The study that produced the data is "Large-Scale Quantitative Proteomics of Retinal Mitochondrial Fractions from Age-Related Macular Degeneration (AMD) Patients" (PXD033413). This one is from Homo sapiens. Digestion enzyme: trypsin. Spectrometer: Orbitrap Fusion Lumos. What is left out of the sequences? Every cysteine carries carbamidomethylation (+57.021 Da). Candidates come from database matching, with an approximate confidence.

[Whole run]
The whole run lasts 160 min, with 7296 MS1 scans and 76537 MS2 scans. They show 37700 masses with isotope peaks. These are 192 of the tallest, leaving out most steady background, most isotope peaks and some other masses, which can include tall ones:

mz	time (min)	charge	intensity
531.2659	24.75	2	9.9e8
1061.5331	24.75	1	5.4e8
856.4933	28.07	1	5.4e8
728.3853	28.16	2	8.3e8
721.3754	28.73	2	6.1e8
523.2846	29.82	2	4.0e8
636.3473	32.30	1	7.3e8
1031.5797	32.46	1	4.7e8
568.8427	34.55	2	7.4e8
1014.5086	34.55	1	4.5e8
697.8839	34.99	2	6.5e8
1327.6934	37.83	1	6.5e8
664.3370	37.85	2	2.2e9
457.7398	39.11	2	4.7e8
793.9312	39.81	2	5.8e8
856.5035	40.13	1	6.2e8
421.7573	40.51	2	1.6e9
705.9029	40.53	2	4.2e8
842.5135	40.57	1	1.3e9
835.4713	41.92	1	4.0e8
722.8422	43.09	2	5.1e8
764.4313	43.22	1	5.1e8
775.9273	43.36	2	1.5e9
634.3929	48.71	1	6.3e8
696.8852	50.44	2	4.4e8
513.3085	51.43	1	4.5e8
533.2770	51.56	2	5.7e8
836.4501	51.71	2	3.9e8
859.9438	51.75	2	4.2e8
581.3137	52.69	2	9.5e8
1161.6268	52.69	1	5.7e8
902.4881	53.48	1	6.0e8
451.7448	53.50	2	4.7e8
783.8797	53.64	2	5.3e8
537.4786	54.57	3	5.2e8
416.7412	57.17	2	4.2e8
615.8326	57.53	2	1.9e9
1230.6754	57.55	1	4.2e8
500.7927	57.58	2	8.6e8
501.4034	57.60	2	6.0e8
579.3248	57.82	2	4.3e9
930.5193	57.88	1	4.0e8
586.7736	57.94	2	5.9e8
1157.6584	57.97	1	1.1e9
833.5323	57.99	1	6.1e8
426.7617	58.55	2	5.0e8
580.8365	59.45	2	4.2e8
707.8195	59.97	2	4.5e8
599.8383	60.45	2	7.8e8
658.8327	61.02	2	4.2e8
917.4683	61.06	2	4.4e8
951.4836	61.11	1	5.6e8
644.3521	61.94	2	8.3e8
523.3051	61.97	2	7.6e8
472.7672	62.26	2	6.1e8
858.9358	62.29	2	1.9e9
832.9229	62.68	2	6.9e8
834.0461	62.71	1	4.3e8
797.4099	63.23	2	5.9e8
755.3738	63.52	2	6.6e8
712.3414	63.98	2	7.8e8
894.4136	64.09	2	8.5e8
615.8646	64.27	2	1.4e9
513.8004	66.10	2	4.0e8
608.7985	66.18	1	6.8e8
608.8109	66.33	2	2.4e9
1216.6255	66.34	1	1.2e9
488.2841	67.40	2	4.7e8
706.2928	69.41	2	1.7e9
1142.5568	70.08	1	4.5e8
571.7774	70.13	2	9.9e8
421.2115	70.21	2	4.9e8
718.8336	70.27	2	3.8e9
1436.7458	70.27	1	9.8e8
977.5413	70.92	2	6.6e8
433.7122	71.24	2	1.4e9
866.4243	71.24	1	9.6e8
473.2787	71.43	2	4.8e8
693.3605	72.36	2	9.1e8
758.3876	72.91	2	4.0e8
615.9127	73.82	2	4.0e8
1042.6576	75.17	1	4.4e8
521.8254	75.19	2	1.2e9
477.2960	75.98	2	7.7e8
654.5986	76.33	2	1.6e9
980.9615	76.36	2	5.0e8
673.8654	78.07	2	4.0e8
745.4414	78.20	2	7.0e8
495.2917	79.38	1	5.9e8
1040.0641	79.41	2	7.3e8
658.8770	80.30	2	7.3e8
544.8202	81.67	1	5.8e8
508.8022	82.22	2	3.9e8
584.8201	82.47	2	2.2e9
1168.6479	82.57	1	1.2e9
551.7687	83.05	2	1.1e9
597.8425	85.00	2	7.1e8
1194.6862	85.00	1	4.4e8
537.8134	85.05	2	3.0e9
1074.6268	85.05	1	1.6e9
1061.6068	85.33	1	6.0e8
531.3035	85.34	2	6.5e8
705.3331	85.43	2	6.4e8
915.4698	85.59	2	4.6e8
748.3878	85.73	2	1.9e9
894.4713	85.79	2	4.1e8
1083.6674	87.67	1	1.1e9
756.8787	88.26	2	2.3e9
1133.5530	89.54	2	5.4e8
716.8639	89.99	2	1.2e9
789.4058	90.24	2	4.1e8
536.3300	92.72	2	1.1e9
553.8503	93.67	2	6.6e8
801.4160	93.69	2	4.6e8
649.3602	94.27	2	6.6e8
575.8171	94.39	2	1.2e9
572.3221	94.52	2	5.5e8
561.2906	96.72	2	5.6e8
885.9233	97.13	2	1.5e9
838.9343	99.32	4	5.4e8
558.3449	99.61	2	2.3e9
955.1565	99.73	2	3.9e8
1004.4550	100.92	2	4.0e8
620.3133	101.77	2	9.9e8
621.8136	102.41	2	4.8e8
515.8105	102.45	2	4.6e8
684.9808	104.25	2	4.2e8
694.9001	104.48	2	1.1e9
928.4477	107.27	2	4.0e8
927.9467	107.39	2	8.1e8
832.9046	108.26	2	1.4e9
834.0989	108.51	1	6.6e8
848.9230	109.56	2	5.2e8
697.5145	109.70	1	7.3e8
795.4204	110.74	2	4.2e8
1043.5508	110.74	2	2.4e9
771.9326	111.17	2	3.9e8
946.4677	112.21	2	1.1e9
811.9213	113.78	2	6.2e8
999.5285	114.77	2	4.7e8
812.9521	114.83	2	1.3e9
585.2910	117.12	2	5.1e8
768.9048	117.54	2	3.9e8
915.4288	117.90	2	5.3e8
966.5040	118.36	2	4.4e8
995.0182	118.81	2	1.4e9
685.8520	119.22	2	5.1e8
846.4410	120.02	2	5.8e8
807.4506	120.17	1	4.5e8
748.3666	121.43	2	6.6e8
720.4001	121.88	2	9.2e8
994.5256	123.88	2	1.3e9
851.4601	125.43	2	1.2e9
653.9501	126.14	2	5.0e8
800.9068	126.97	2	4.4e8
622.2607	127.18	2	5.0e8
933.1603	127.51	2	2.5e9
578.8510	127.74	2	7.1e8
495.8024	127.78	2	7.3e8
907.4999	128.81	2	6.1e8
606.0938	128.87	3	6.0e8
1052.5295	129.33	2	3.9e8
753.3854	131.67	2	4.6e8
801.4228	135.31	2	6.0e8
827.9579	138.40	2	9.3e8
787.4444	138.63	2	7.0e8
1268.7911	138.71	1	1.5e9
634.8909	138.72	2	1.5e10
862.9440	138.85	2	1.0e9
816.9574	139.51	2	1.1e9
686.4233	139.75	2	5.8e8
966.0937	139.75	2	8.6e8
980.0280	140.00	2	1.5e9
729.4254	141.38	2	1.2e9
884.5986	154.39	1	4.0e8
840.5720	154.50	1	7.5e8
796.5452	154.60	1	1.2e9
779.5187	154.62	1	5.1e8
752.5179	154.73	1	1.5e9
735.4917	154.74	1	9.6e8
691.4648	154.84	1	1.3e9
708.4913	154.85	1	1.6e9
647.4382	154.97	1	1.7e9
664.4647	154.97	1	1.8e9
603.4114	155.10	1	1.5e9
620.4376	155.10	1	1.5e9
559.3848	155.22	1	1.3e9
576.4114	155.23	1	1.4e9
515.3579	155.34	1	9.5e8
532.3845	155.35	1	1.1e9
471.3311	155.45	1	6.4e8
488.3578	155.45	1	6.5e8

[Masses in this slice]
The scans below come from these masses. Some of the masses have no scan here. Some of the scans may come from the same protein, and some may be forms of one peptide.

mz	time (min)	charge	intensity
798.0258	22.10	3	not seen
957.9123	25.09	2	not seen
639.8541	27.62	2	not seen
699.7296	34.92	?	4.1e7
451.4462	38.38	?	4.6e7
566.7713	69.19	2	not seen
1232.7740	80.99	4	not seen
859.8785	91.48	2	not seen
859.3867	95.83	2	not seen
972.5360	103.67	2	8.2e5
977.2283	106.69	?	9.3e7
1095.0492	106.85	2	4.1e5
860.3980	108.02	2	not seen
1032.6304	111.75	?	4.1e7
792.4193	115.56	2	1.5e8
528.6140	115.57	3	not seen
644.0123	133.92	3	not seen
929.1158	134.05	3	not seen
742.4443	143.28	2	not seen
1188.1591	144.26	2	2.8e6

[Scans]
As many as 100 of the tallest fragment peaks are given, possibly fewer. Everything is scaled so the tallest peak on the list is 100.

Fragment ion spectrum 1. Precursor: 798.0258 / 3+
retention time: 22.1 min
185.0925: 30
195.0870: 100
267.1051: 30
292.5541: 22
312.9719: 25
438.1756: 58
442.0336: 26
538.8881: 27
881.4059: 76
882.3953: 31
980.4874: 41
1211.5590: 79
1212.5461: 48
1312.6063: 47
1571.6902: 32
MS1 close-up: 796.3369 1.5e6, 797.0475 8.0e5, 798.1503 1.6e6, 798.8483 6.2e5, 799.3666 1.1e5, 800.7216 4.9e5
Identified fragments: int. PS (185.0925), b2 (195.0870), b4 (438.1756), y7 (881.4059), y8 (980.4874), y11 (1211.5590), y12 (1312.6063)
Likeliest peptide: GHQDPSQATGTTGSSVSCTEEKK
ID confidence: 90%
Next best: none found
Protein: Protein FAM210B, mitochondrial (FAM210B, Q96KR6)

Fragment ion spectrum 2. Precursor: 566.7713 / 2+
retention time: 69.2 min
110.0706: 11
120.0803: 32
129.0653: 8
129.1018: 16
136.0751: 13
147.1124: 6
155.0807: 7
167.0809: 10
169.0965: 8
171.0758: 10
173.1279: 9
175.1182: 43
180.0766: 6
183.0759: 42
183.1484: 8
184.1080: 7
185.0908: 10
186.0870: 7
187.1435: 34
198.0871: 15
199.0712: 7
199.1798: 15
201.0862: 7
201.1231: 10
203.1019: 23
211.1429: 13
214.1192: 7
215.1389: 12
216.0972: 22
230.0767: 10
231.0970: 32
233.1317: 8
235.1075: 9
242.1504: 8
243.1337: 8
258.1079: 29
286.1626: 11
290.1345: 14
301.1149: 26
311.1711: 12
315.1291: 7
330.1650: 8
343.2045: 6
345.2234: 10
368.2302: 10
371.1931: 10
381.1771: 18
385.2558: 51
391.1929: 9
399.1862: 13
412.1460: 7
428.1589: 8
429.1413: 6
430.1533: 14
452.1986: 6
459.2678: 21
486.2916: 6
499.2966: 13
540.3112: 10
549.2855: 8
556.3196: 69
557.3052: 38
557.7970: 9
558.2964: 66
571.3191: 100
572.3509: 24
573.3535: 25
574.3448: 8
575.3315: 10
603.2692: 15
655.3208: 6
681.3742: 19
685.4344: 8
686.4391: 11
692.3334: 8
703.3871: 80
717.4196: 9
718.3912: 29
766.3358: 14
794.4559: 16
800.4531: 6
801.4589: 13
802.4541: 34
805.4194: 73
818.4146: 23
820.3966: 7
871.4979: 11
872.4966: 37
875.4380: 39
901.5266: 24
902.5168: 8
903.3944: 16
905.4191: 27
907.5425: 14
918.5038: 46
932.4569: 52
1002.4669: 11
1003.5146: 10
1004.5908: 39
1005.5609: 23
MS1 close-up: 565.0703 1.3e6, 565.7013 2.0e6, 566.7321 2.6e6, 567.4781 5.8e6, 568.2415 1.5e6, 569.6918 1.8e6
Identified fragments: immonium F (120.0803), y1 (175.1182), b2-H2O (183.0759), int. AGG (186.0870), b2 (201.0862), int. GGD (230.0767), b3 (258.1079), int. AGGD (301.1149), b4 (315.1291), y3-NH3 (368.2302), y3 (385.2558), b5-H2O (412.1460), b5 (430.1533), y4 (499.2966), y5 (556.3196), y6 (703.3871), y7 (818.4146), y8 (875.4380), y9 (932.4569)
Likeliest peptide: [Acetyl]-SAGGDFGNPLR
ID confidence: 99%
Next best: none found
Protein: Ras-related protein Rab-6B (RAB6B, Q9NRW1) (or a close relative)
Probable co-eluting peptide: QSISFPEGLR (2+, m/z 567.30): b2 (216.0972), y3 (345.2234), y5 (571.3191), y6 (718.3912), y7 (805.4194), y8 (918.5038)

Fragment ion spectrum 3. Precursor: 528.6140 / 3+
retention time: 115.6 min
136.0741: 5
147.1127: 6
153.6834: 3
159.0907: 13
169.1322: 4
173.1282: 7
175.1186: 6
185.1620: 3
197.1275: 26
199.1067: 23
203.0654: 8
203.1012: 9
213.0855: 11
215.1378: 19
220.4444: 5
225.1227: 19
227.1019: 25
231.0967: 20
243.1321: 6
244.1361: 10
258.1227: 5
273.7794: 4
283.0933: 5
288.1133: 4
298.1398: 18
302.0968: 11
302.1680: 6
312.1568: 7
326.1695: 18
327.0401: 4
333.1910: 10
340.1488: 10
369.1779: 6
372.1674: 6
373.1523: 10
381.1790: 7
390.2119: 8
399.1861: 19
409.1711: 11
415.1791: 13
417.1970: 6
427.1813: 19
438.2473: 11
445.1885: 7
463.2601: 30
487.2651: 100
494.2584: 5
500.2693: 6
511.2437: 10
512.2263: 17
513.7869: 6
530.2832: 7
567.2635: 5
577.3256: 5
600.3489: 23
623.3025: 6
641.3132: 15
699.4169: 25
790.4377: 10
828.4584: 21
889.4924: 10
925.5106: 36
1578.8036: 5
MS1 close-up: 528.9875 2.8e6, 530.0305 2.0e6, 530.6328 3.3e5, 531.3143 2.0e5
Identified fragments: y1 (147.1127), immonium W (159.0907), int. TP (199.1067), int. DS (203.0654), a2 (215.1378), b2-H2O (225.1227), int. PE (227.1019), b2 (243.1321), y4²⁺ (244.1361), int. SIT (302.1680), int. PEV (326.1695), y2 (333.1910), b3-H2O (340.1488), y3 (390.2119), a4 (417.1970), b4-H2O (427.1813), b4 (445.1885), y8²⁺ (463.2601), y4 (487.2651), y9²⁺ (513.7869), y5 (600.3489), b6-H2O (641.3132), y6 (699.4169), y7 (828.4584), y8 (925.5106)
Likeliest peptide: ELDSITPEVLPGWK
ID confidence: 99%
Next best: none found
Protein: MICOS complex subunit MIC60 (IMMT, Q16891)

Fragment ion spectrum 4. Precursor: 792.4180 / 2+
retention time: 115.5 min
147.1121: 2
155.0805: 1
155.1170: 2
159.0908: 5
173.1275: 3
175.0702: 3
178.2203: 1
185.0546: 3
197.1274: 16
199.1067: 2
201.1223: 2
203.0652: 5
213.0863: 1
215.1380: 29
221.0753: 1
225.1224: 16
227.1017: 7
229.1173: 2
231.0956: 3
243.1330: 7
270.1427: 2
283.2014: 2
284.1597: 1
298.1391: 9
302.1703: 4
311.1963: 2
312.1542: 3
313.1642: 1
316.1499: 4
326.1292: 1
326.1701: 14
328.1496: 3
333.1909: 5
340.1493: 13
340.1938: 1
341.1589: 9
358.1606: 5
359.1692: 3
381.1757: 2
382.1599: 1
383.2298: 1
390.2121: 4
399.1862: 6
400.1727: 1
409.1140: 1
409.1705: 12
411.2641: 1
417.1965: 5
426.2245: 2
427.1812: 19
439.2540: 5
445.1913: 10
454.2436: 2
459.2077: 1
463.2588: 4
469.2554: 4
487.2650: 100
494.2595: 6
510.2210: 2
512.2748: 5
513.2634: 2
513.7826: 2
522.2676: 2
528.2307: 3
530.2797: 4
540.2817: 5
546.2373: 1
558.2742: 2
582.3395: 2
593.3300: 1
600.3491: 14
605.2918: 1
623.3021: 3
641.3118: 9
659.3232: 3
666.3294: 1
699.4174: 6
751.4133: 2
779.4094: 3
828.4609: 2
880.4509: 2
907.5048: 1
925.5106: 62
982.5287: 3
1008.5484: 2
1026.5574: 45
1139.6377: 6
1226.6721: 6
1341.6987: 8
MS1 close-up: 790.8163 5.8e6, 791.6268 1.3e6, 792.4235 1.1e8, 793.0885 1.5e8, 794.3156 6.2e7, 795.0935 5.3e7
Same neutral mass as scan 3, in a different charge state and at about the same time. Recurring here: scan 3's y3, y4, y5, y6, y7, y8, y8²⁺ and y9²⁺.
Identified fragments: y1 (147.1121), int. PG (155.0805), immonium W (159.0908), int. SI-CO (173.1275), int. DS-CO (175.0702), int. DS-H2O (185.0546), int. TP (199.1067), int. SI (201.1223), int. DS (203.0652), a2 (215.1380), b2-H2O (225.1224), int. PE (227.1017), int. LD (229.1173), b2 (243.1330), int. SIT-H2O (284.1597), int. LDS-H2O (298.1391), int. SIT (302.1703), int. LDS (316.1499), int. PEV (326.1701), int. TPE (328.1496), y2 (333.1909), b3-H2O (340.1493), int. PGW (341.1589), b3 (358.1606), y3 (390.2121), a4 (417.1965), b4-H2O (427.1812), int. PEVL (439.2540), b4 (445.1913), int. LPGW (454.2436), y8²⁺ (463.2588), y4-H2O (469.2554), y4 (487.2650), y9²⁺ (513.7826), a5 (530.2797), b5 (558.2742), int. PEVLPG (593.3300), y5 (600.3491), b6-H2O (641.3118), b6 (659.3232), y6 (699.4174), y7 (828.4609), y8-H2O (907.5048), y8 (925.5106), y9-H2O (1008.5484), y9 (1026.5574), y10 (1139.6377), y11 (1226.6721), y12 (1341.6987)
Likeliest peptide: ELDSITPEVLPGWK
ID confidence: 99%
Next best: none found
Protein: MICOS complex subunit MIC60 (IMMT, Q16891)

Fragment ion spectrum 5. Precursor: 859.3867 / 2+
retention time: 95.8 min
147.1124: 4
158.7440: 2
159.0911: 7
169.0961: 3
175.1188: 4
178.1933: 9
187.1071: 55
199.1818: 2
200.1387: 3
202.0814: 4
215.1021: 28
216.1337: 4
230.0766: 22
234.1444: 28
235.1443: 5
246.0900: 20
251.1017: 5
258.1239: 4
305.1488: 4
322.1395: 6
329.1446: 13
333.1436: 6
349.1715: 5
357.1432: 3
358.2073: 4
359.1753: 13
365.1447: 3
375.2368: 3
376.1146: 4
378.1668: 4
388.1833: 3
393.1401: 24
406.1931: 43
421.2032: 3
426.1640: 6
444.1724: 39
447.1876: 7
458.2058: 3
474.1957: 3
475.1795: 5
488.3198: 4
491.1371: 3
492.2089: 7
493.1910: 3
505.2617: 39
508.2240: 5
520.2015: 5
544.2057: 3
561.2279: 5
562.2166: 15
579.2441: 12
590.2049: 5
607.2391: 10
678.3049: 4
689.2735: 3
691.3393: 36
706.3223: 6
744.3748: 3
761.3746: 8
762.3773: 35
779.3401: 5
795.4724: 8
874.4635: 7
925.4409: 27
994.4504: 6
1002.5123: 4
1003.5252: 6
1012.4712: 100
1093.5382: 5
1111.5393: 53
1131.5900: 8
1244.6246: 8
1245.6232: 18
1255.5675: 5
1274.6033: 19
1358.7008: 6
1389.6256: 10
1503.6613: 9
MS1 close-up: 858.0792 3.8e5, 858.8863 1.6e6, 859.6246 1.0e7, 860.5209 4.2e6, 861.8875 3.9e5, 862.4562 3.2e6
Identified fragments: y1 (147.1124), immonium W (159.0911), a2 (187.1071), int. ND-CO (202.0814), b2 (215.1021), y2-H2O (216.1337), int. ND (230.0766), y2 (234.1444), int. SY (251.1017), int. AW (258.1239), int. SYA (322.1395), b3 (329.1446), y3 (349.1715), int. DYV (378.1668), y4-H2O (388.1833), int. NDY (393.1401), y4 (406.1931), b4-H2O (426.1640), b4 (444.1724), int. WVGD (458.2058), int. VNDY (492.2089), y5 (505.2617), a5 (579.2441), b5-NH3 (590.2049), b5 (607.2391), b6-NH3 (689.2735), y6 (691.3393), y7 (762.3773), y8 (925.4409), y9 (1012.4712), y10-H2O (1093.5382), y10 (1111.5393), y11 (1274.6033), y12 (1389.6256), y13 (1503.6613)
Likeliest peptide: DVNDYVSYAWVGDSK
ID confidence: 99%
Next best: none found
Protein: Inositol polyphosphate 5-phosphatase K (INPP5K, Q9BT40)
Probable co-eluting peptide: MNLLNQQIQEELSR (2+, m/z 858.44): y1 (175.1188), b2 (246.0900), b3 (359.1753), y3 (375.2368), y6 (761.3746), y7 (874.4635), y10 (1244.6246)

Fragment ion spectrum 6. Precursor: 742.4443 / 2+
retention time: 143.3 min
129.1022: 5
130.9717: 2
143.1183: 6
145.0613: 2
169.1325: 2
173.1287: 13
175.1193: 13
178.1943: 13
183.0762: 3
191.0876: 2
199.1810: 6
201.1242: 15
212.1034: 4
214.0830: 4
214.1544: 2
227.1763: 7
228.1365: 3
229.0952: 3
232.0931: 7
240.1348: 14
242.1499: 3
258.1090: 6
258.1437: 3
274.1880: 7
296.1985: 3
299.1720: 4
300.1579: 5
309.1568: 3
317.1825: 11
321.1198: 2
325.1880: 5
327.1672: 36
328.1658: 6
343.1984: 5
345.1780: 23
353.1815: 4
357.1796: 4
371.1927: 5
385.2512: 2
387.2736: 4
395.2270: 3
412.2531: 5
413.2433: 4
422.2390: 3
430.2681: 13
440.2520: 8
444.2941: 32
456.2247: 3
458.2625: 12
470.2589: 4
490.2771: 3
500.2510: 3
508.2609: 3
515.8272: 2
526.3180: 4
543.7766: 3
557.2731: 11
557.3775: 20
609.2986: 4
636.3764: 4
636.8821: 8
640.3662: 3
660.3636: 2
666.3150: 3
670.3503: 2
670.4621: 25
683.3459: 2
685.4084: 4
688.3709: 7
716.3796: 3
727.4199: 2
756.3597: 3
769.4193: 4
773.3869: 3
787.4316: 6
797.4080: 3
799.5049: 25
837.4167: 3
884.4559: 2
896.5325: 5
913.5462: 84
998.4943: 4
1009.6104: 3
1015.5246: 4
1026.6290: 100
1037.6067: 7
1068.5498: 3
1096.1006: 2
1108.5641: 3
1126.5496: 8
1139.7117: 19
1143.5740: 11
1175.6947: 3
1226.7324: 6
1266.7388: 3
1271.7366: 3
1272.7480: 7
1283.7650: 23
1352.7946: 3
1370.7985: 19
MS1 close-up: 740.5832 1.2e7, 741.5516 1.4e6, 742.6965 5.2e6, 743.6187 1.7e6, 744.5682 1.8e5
Identified fragments: int. SG (145.0613), a2 (173.1287), y1 (175.1193), int. IL-CO (199.1810), b2 (201.1242), int. SGS-H2O (214.0830), int. IL (227.1763), int. LN (228.1365), int. SGS (232.0931), b3-H2O (240.1348), b3 (258.1437), y2 (274.1880), a4 (317.1825), b4-H2O (327.1672), b4 (345.1780), int. LNE (357.1796), y3 (387.2736), int. ELIG (413.2433), a5 (430.2681), b5-H2O (440.2520), y4 (444.2941), b5 (458.2625), int. ILNE (470.2589), y5 (557.3775), y6 (670.4621), b8-NH3 (797.4080), y7 (799.5049), y8-NH3 (896.5325), y8 (913.5462), y9-NH3 (1009.6104), y9 (1026.6290), y10 (1139.7117), y12-NH3 (1266.7388), y12 (1283.7650), y13-H2O (1352.7946), y13 (1370.7985)
Likeliest peptide: ISGSILNELIGLVR
ID confidence: 99%
Next best: none found
Protein: Cullin-associated NEDD8-dissociated protein 1 (CAND1, Q86VP6)

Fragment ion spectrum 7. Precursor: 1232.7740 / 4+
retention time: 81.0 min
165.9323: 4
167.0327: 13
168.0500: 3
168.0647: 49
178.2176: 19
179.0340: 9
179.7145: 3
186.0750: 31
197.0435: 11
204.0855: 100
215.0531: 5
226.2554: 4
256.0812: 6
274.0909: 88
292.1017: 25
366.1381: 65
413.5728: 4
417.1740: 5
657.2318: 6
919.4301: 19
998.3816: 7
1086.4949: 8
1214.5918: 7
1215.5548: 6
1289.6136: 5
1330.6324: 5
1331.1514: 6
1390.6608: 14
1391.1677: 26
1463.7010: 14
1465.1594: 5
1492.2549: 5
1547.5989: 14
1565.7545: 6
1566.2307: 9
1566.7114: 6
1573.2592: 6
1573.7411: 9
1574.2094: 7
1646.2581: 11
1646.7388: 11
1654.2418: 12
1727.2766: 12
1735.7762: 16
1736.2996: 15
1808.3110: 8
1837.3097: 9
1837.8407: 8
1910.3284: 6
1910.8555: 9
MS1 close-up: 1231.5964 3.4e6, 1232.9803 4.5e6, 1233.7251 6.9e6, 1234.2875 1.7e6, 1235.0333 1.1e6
Identified fragments: -
Likeliest peptide: unknown

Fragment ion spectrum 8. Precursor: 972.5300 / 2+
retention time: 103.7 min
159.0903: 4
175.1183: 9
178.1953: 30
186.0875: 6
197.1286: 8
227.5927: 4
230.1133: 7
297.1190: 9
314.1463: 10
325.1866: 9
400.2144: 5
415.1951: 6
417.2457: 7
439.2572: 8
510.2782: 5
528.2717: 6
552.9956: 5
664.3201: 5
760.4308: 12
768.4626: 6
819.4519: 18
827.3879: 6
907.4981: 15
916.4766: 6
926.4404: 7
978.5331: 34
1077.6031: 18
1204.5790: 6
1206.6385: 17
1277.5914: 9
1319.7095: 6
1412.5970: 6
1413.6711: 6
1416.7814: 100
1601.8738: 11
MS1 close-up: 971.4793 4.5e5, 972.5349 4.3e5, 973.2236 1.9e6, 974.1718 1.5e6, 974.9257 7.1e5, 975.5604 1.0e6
Identified fragments: y1 (175.1183), int. QG (186.0875), b2-H2O (197.1286), int. TQ (230.1133), int. QGQ (314.1463), b3-H2O (325.1866), b4 (400.2144), int. TQGQ (415.1951), b5 (528.2717), y7 (760.4308), y8 (907.4981), y9 (978.5331), y10 (1077.6031), y11 (1206.6385), y12 (1319.7095), y13 (1416.7814), y15 (1601.8738)
Likeliest peptide: ITQGQPLEVAFGSQVTLR
ID confidence: 99%
Next best: none found
Protein: Protein O-mannosyl-transferase 1 (POMT1, Q9Y6A1)

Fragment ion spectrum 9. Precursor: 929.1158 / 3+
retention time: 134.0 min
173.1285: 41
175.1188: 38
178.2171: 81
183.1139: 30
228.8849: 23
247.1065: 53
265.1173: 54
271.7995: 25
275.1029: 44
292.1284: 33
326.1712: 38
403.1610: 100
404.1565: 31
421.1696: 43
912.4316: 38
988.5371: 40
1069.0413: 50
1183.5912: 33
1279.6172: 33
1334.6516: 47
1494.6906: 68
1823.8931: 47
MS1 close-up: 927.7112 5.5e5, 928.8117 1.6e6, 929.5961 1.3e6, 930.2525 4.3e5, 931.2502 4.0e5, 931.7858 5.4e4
Identified fragments: y1 (175.1188), a2 (265.1173), b2-H2O (275.1029), int. YQ (292.1284), b3-H2O (403.1610), b3 (421.1696), y15²⁺ (912.4316), y8 (988.5371), y18²⁺ (1069.0413), y11 (1334.6516), y12 (1494.6906), y15 (1823.8931)
Likeliest peptide: EYQVETIVDTLCTNMLSDKEQLR
ID confidence: 90%
Next best: none found
Protein: Cullin-associated NEDD8-dissociated protein 1 (CAND1, Q86VP6)

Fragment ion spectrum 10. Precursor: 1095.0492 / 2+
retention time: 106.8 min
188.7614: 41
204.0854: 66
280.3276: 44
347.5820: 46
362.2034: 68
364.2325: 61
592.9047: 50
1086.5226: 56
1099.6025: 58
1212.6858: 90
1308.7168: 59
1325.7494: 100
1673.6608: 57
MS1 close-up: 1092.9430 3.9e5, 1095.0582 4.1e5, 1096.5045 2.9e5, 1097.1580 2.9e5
Identified fragments: y3 (362.2034), prec-NH3²⁺ (1086.5226), y9 (1099.6025), y10 (1212.6858), y11-NH3 (1308.7168), y11 (1325.7494)
Likeliest peptide: YDDNGEGIILFRPSHLTNK
ID confidence: 60%
Next best: none found
Protein: Protein disulfide-isomerase A3 (PDIA3, P30101), if the peptide is right

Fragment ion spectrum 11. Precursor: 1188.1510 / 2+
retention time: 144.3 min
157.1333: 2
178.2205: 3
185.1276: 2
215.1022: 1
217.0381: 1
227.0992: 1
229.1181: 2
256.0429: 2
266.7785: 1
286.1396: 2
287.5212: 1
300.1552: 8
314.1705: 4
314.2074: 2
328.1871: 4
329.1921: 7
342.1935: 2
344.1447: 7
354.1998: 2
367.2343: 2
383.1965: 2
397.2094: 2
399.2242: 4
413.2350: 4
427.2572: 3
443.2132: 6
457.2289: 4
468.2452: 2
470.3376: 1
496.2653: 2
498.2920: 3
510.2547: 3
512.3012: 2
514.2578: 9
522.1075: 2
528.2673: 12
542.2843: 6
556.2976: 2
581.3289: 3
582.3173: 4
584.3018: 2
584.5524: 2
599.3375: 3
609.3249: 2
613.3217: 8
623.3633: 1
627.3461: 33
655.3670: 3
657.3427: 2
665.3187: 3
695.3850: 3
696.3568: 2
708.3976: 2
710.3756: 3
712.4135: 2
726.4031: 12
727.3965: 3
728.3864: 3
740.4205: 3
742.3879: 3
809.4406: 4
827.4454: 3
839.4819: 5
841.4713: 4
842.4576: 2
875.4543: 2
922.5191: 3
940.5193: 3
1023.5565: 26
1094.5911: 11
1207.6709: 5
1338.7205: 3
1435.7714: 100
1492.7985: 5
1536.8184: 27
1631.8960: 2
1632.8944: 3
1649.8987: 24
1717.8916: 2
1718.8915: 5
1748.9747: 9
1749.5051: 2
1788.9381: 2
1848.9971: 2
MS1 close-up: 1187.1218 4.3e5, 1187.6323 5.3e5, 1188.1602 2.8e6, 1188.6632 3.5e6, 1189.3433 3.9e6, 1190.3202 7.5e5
Identified fragments: a2 (157.1333), b2 (185.1276), int. DV (215.1022), int. LD (229.1181), b3 (300.1552), int. DVV (314.1705), int. VLT (314.2074), int. LDV (328.1871), y3 (329.1921), int. DLD (344.1447), y4-NH3 (383.1965), int. PALD (397.2094), b4 (413.2350), int. LDVV (427.2572), int. DLDV (443.2132), int. LDLD (457.2289), b5-H2O (510.2547), b5 (528.2673), b6-H2O (609.3249), b7-H2O (708.3976), b7 (726.4031), y7 (742.3879), b8 (839.4819), b9-H2O (922.5191), b9 (940.5193), y10 (1023.5565), y11 (1094.5911), y12 (1207.6709), y13 (1338.7205), y14 (1435.7714), y15 (1536.8184), y16-H2O (1631.8960), y16-NH3 (1632.8944), y16 (1649.8987), b17 (1748.9747)
Likeliest peptide: ALDLDVVLTPMLAPALDLNAPGR
ID confidence: 99%
Next best: none found
Protein: Fatty-acid amide hydrolase 1 (FAAH, O00519)

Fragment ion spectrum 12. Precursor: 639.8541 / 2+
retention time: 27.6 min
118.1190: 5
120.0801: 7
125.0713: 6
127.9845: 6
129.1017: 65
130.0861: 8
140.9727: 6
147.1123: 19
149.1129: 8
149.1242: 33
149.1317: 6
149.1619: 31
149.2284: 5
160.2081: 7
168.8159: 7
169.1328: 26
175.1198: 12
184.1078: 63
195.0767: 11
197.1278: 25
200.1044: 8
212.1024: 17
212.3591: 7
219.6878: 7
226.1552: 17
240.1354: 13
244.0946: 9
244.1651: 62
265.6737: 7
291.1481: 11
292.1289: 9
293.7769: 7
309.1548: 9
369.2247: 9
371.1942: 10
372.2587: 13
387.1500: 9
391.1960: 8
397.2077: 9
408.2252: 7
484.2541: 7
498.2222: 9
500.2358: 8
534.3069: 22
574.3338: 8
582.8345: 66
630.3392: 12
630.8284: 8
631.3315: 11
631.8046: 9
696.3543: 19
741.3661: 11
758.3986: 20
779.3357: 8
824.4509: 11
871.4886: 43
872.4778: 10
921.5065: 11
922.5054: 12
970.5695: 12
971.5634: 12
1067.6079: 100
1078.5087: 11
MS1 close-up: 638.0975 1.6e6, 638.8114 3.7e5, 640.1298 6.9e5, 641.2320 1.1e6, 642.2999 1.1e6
Identified fragments: y1-H2O (129.1017), y1-NH3 (130.0861), y1 (147.1123), int. PV-CO (169.1328), a2 (184.1078), b2-NH3 (195.0767), int. PV (197.1278), b2 (212.1024), y2-H2O (226.1552), y2 (244.1651), b3-H2O (291.1481), b3-NH3 (292.1289), b3 (309.1548), y6-NH3²⁺ (371.1942), y3 (372.2587), int. QEE (387.1500), b4-NH3 (391.1960), b4 (408.2252), int. IQEE (500.2358), y9²⁺ (534.3069), y10²⁺ (582.8345), y5 (630.3392), int. PVIQEE (696.3543), y6-NH3 (741.3661), y6 (758.3986), y7 (871.4886), y9 (1067.6079)
Likeliest peptide: NPPVIQEEKPK
ID confidence: 99%
Next best: none found
Protein: Protein disulfide-isomerase A3 (PDIA3, P30101)

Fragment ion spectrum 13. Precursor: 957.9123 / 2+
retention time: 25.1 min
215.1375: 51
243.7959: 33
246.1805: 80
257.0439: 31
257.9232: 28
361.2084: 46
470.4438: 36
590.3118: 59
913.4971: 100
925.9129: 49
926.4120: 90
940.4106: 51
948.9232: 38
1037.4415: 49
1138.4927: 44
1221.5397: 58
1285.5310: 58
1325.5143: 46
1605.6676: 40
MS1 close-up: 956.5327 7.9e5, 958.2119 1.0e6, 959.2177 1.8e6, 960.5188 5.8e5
Identified fragments: a2 (215.1375), y2 (246.1805), y3 (361.2084), y5 (590.3118), prec-CH4SO²⁺ (925.9129), prec-CH4SO²⁺ M+1 (926.4120), prec-H2O²⁺ (948.9232), y9 (1037.4415), y10 (1138.4927), y11-CH4SO (1221.5397), y11 (1285.5310), b11 (1325.5143)
Likeliest peptide: EIYSHM[Oxidation]TCATDTQN[Deamidated]VK
ID confidence: 90%
Next best: none found
Protein: Guanine nucleotide-binding protein G(t) subunit alpha-1 (GNAT1, P11488) (or a close relative)

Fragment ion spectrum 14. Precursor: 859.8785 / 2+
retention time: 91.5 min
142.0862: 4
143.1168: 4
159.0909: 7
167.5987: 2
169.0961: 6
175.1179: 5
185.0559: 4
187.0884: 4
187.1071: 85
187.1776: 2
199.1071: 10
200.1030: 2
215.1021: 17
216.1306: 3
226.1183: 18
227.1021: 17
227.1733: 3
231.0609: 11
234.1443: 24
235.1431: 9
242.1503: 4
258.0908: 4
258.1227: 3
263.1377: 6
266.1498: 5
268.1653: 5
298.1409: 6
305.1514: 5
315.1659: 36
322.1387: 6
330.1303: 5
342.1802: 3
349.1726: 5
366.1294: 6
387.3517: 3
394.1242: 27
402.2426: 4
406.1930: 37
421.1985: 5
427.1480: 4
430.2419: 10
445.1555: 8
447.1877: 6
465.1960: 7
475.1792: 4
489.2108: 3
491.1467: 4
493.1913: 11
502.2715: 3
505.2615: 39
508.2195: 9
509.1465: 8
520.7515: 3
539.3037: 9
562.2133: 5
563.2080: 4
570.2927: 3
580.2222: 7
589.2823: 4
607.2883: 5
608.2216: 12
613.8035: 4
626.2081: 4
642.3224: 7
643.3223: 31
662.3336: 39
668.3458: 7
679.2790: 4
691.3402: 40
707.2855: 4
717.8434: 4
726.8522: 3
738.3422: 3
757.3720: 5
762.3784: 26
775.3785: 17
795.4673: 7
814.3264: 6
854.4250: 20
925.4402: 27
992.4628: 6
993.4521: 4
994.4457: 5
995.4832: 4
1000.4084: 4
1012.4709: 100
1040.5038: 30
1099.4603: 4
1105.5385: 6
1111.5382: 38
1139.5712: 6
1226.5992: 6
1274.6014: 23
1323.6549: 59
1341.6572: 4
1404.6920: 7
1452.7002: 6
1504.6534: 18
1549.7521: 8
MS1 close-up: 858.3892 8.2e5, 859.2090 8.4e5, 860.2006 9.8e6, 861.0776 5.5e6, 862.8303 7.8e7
Compared with scan 5, the neutral mass is about 0.98 Da heavier. The peaks in common include that scan's y4, y5, y6, y7, y8, y9, y10 and y11. Shifted by that mass: scan 5's b3 to 330.1303, b4 to 445.1555, b5 to 608.2216, y13 to 1504.6534.
Identified fragments: immonium W (159.0909), a2 (187.1071), b2 (215.1021), int. N[Deamidated]D (231.0609), y2 (234.1443), int. YV-CO (235.1431), int. AW (258.1227), int. YV (263.1377), int. SYA (322.1387), b3 (330.1303), y3 (349.1726), int. N[Deamidated]DY (394.1242), y4 (406.1930), b4-H2O (427.1480), b4 (445.1555), int. DYVS (465.1960), int. VN[Deamidated]DY (493.1913), y5 (505.2615), int. SYAW (508.2195), a5 (580.2222), b5 (608.2216), y6 (691.3402), b6 (707.2855), y7 (762.3784), y8 (925.4402), y9 (1012.4709), y10 (1111.5382), y11 (1274.6014), y13 (1504.6534)
Likeliest peptide: DVN[Deamidated]DYVSYAWVGDSK
ID confidence: 99%
Next best: none found
Protein: Inositol polyphosphate 5-phosphatase K (INPP5K, Q9BT40)

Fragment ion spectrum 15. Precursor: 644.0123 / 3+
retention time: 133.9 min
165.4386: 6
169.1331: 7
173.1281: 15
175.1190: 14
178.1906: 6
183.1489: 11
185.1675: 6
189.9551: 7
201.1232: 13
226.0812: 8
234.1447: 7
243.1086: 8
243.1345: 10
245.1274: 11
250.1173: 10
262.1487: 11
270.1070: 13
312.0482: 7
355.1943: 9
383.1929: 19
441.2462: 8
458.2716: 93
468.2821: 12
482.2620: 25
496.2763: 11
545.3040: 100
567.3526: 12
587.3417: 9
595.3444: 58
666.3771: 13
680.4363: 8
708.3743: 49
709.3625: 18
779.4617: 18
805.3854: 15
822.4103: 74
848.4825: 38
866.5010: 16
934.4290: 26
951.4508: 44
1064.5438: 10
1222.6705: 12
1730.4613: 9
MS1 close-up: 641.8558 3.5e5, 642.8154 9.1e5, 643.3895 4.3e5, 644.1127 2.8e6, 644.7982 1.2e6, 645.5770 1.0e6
Identified fragments: -
Likeliest peptide: none found

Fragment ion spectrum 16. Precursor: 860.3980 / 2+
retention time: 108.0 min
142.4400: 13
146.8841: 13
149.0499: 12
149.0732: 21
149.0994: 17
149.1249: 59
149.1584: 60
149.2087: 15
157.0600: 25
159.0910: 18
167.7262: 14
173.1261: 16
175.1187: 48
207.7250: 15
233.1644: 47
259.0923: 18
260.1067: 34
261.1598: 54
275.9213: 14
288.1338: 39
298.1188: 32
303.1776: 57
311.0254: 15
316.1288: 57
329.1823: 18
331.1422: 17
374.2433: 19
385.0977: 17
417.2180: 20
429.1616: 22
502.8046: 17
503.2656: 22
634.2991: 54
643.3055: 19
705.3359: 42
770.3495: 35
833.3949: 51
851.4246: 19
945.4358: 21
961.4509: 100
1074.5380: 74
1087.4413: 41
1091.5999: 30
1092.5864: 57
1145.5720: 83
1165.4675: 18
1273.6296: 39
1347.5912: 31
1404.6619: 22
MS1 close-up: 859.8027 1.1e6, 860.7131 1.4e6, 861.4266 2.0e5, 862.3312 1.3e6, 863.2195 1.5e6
Identified fragments: immonium W (159.0910), y1 (175.1187), int. MQ (260.1067), a2 (288.1338), b2-H2O (298.1188), y2 (303.1776), b2 (316.1288), int. MQA (331.1422), b3-H2O (429.1616), y5 (634.2991), y6 (705.3359), y7 (833.3949), y8 (961.4509), y9 (1074.5380), y10 (1145.5720), y11 (1273.6296), y12 (1404.6619)
Likeliest peptide: EWMQALQQAMAEQR
ID confidence: 99%
Next best: none found
Protein: Arf-GAP with Rho-GAP domain, ANK repeat and PH domain-containing protein 1 (ARAP1, Q96P48)

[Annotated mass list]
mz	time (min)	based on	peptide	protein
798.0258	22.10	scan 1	GHQDPSQATGTTGSSVSCTEEKK	FAM210B
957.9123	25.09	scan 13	EIYSHM[Oxidation]TCATDTQN[Deamidated]VK	GNAT1 (or a close relative)
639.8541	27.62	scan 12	NPPVIQEEKPK	PDIA3
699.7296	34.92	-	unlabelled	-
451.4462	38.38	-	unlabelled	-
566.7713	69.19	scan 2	[Acetyl]-SAGGDFGNPLR	RAB6B (or a close relative)
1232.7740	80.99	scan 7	unlabelled	-
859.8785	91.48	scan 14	DVN[Deamidated]DYVSYAWVGDSK	INPP5K
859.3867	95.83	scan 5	DVNDYVSYAWVGDSK	INPP5K
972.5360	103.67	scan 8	ITQGQPLEVAFGSQVTLR	POMT1
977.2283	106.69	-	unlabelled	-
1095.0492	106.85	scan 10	YDDNGEGIILFRPSHLTNK (uncertain)	PDIA3, if the peptide is right
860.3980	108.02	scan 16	EWMQALQQAMAEQR	ARAP1
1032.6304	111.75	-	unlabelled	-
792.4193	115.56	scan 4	ELDSITPEVLPGWK	IMMT
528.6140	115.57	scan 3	ELDSITPEVLPGWK	IMMT
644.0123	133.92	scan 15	unlabelled	-
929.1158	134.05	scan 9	EYQVETIVDTLCTNMLSDKEQLR	CAND1
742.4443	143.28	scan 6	ISGSILNELIGLVR	CAND1
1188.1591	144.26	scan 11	ALDLDVVLTPMLAPALDLNAPGR	FAAH

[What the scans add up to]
- Scans 6 and 9: 2 peptides of Cullin-associated NEDD8-dissociated protein 1 (CAND1, Q86VP6). These scans cover residues 81-103 and 730-743 of its 1230 residues.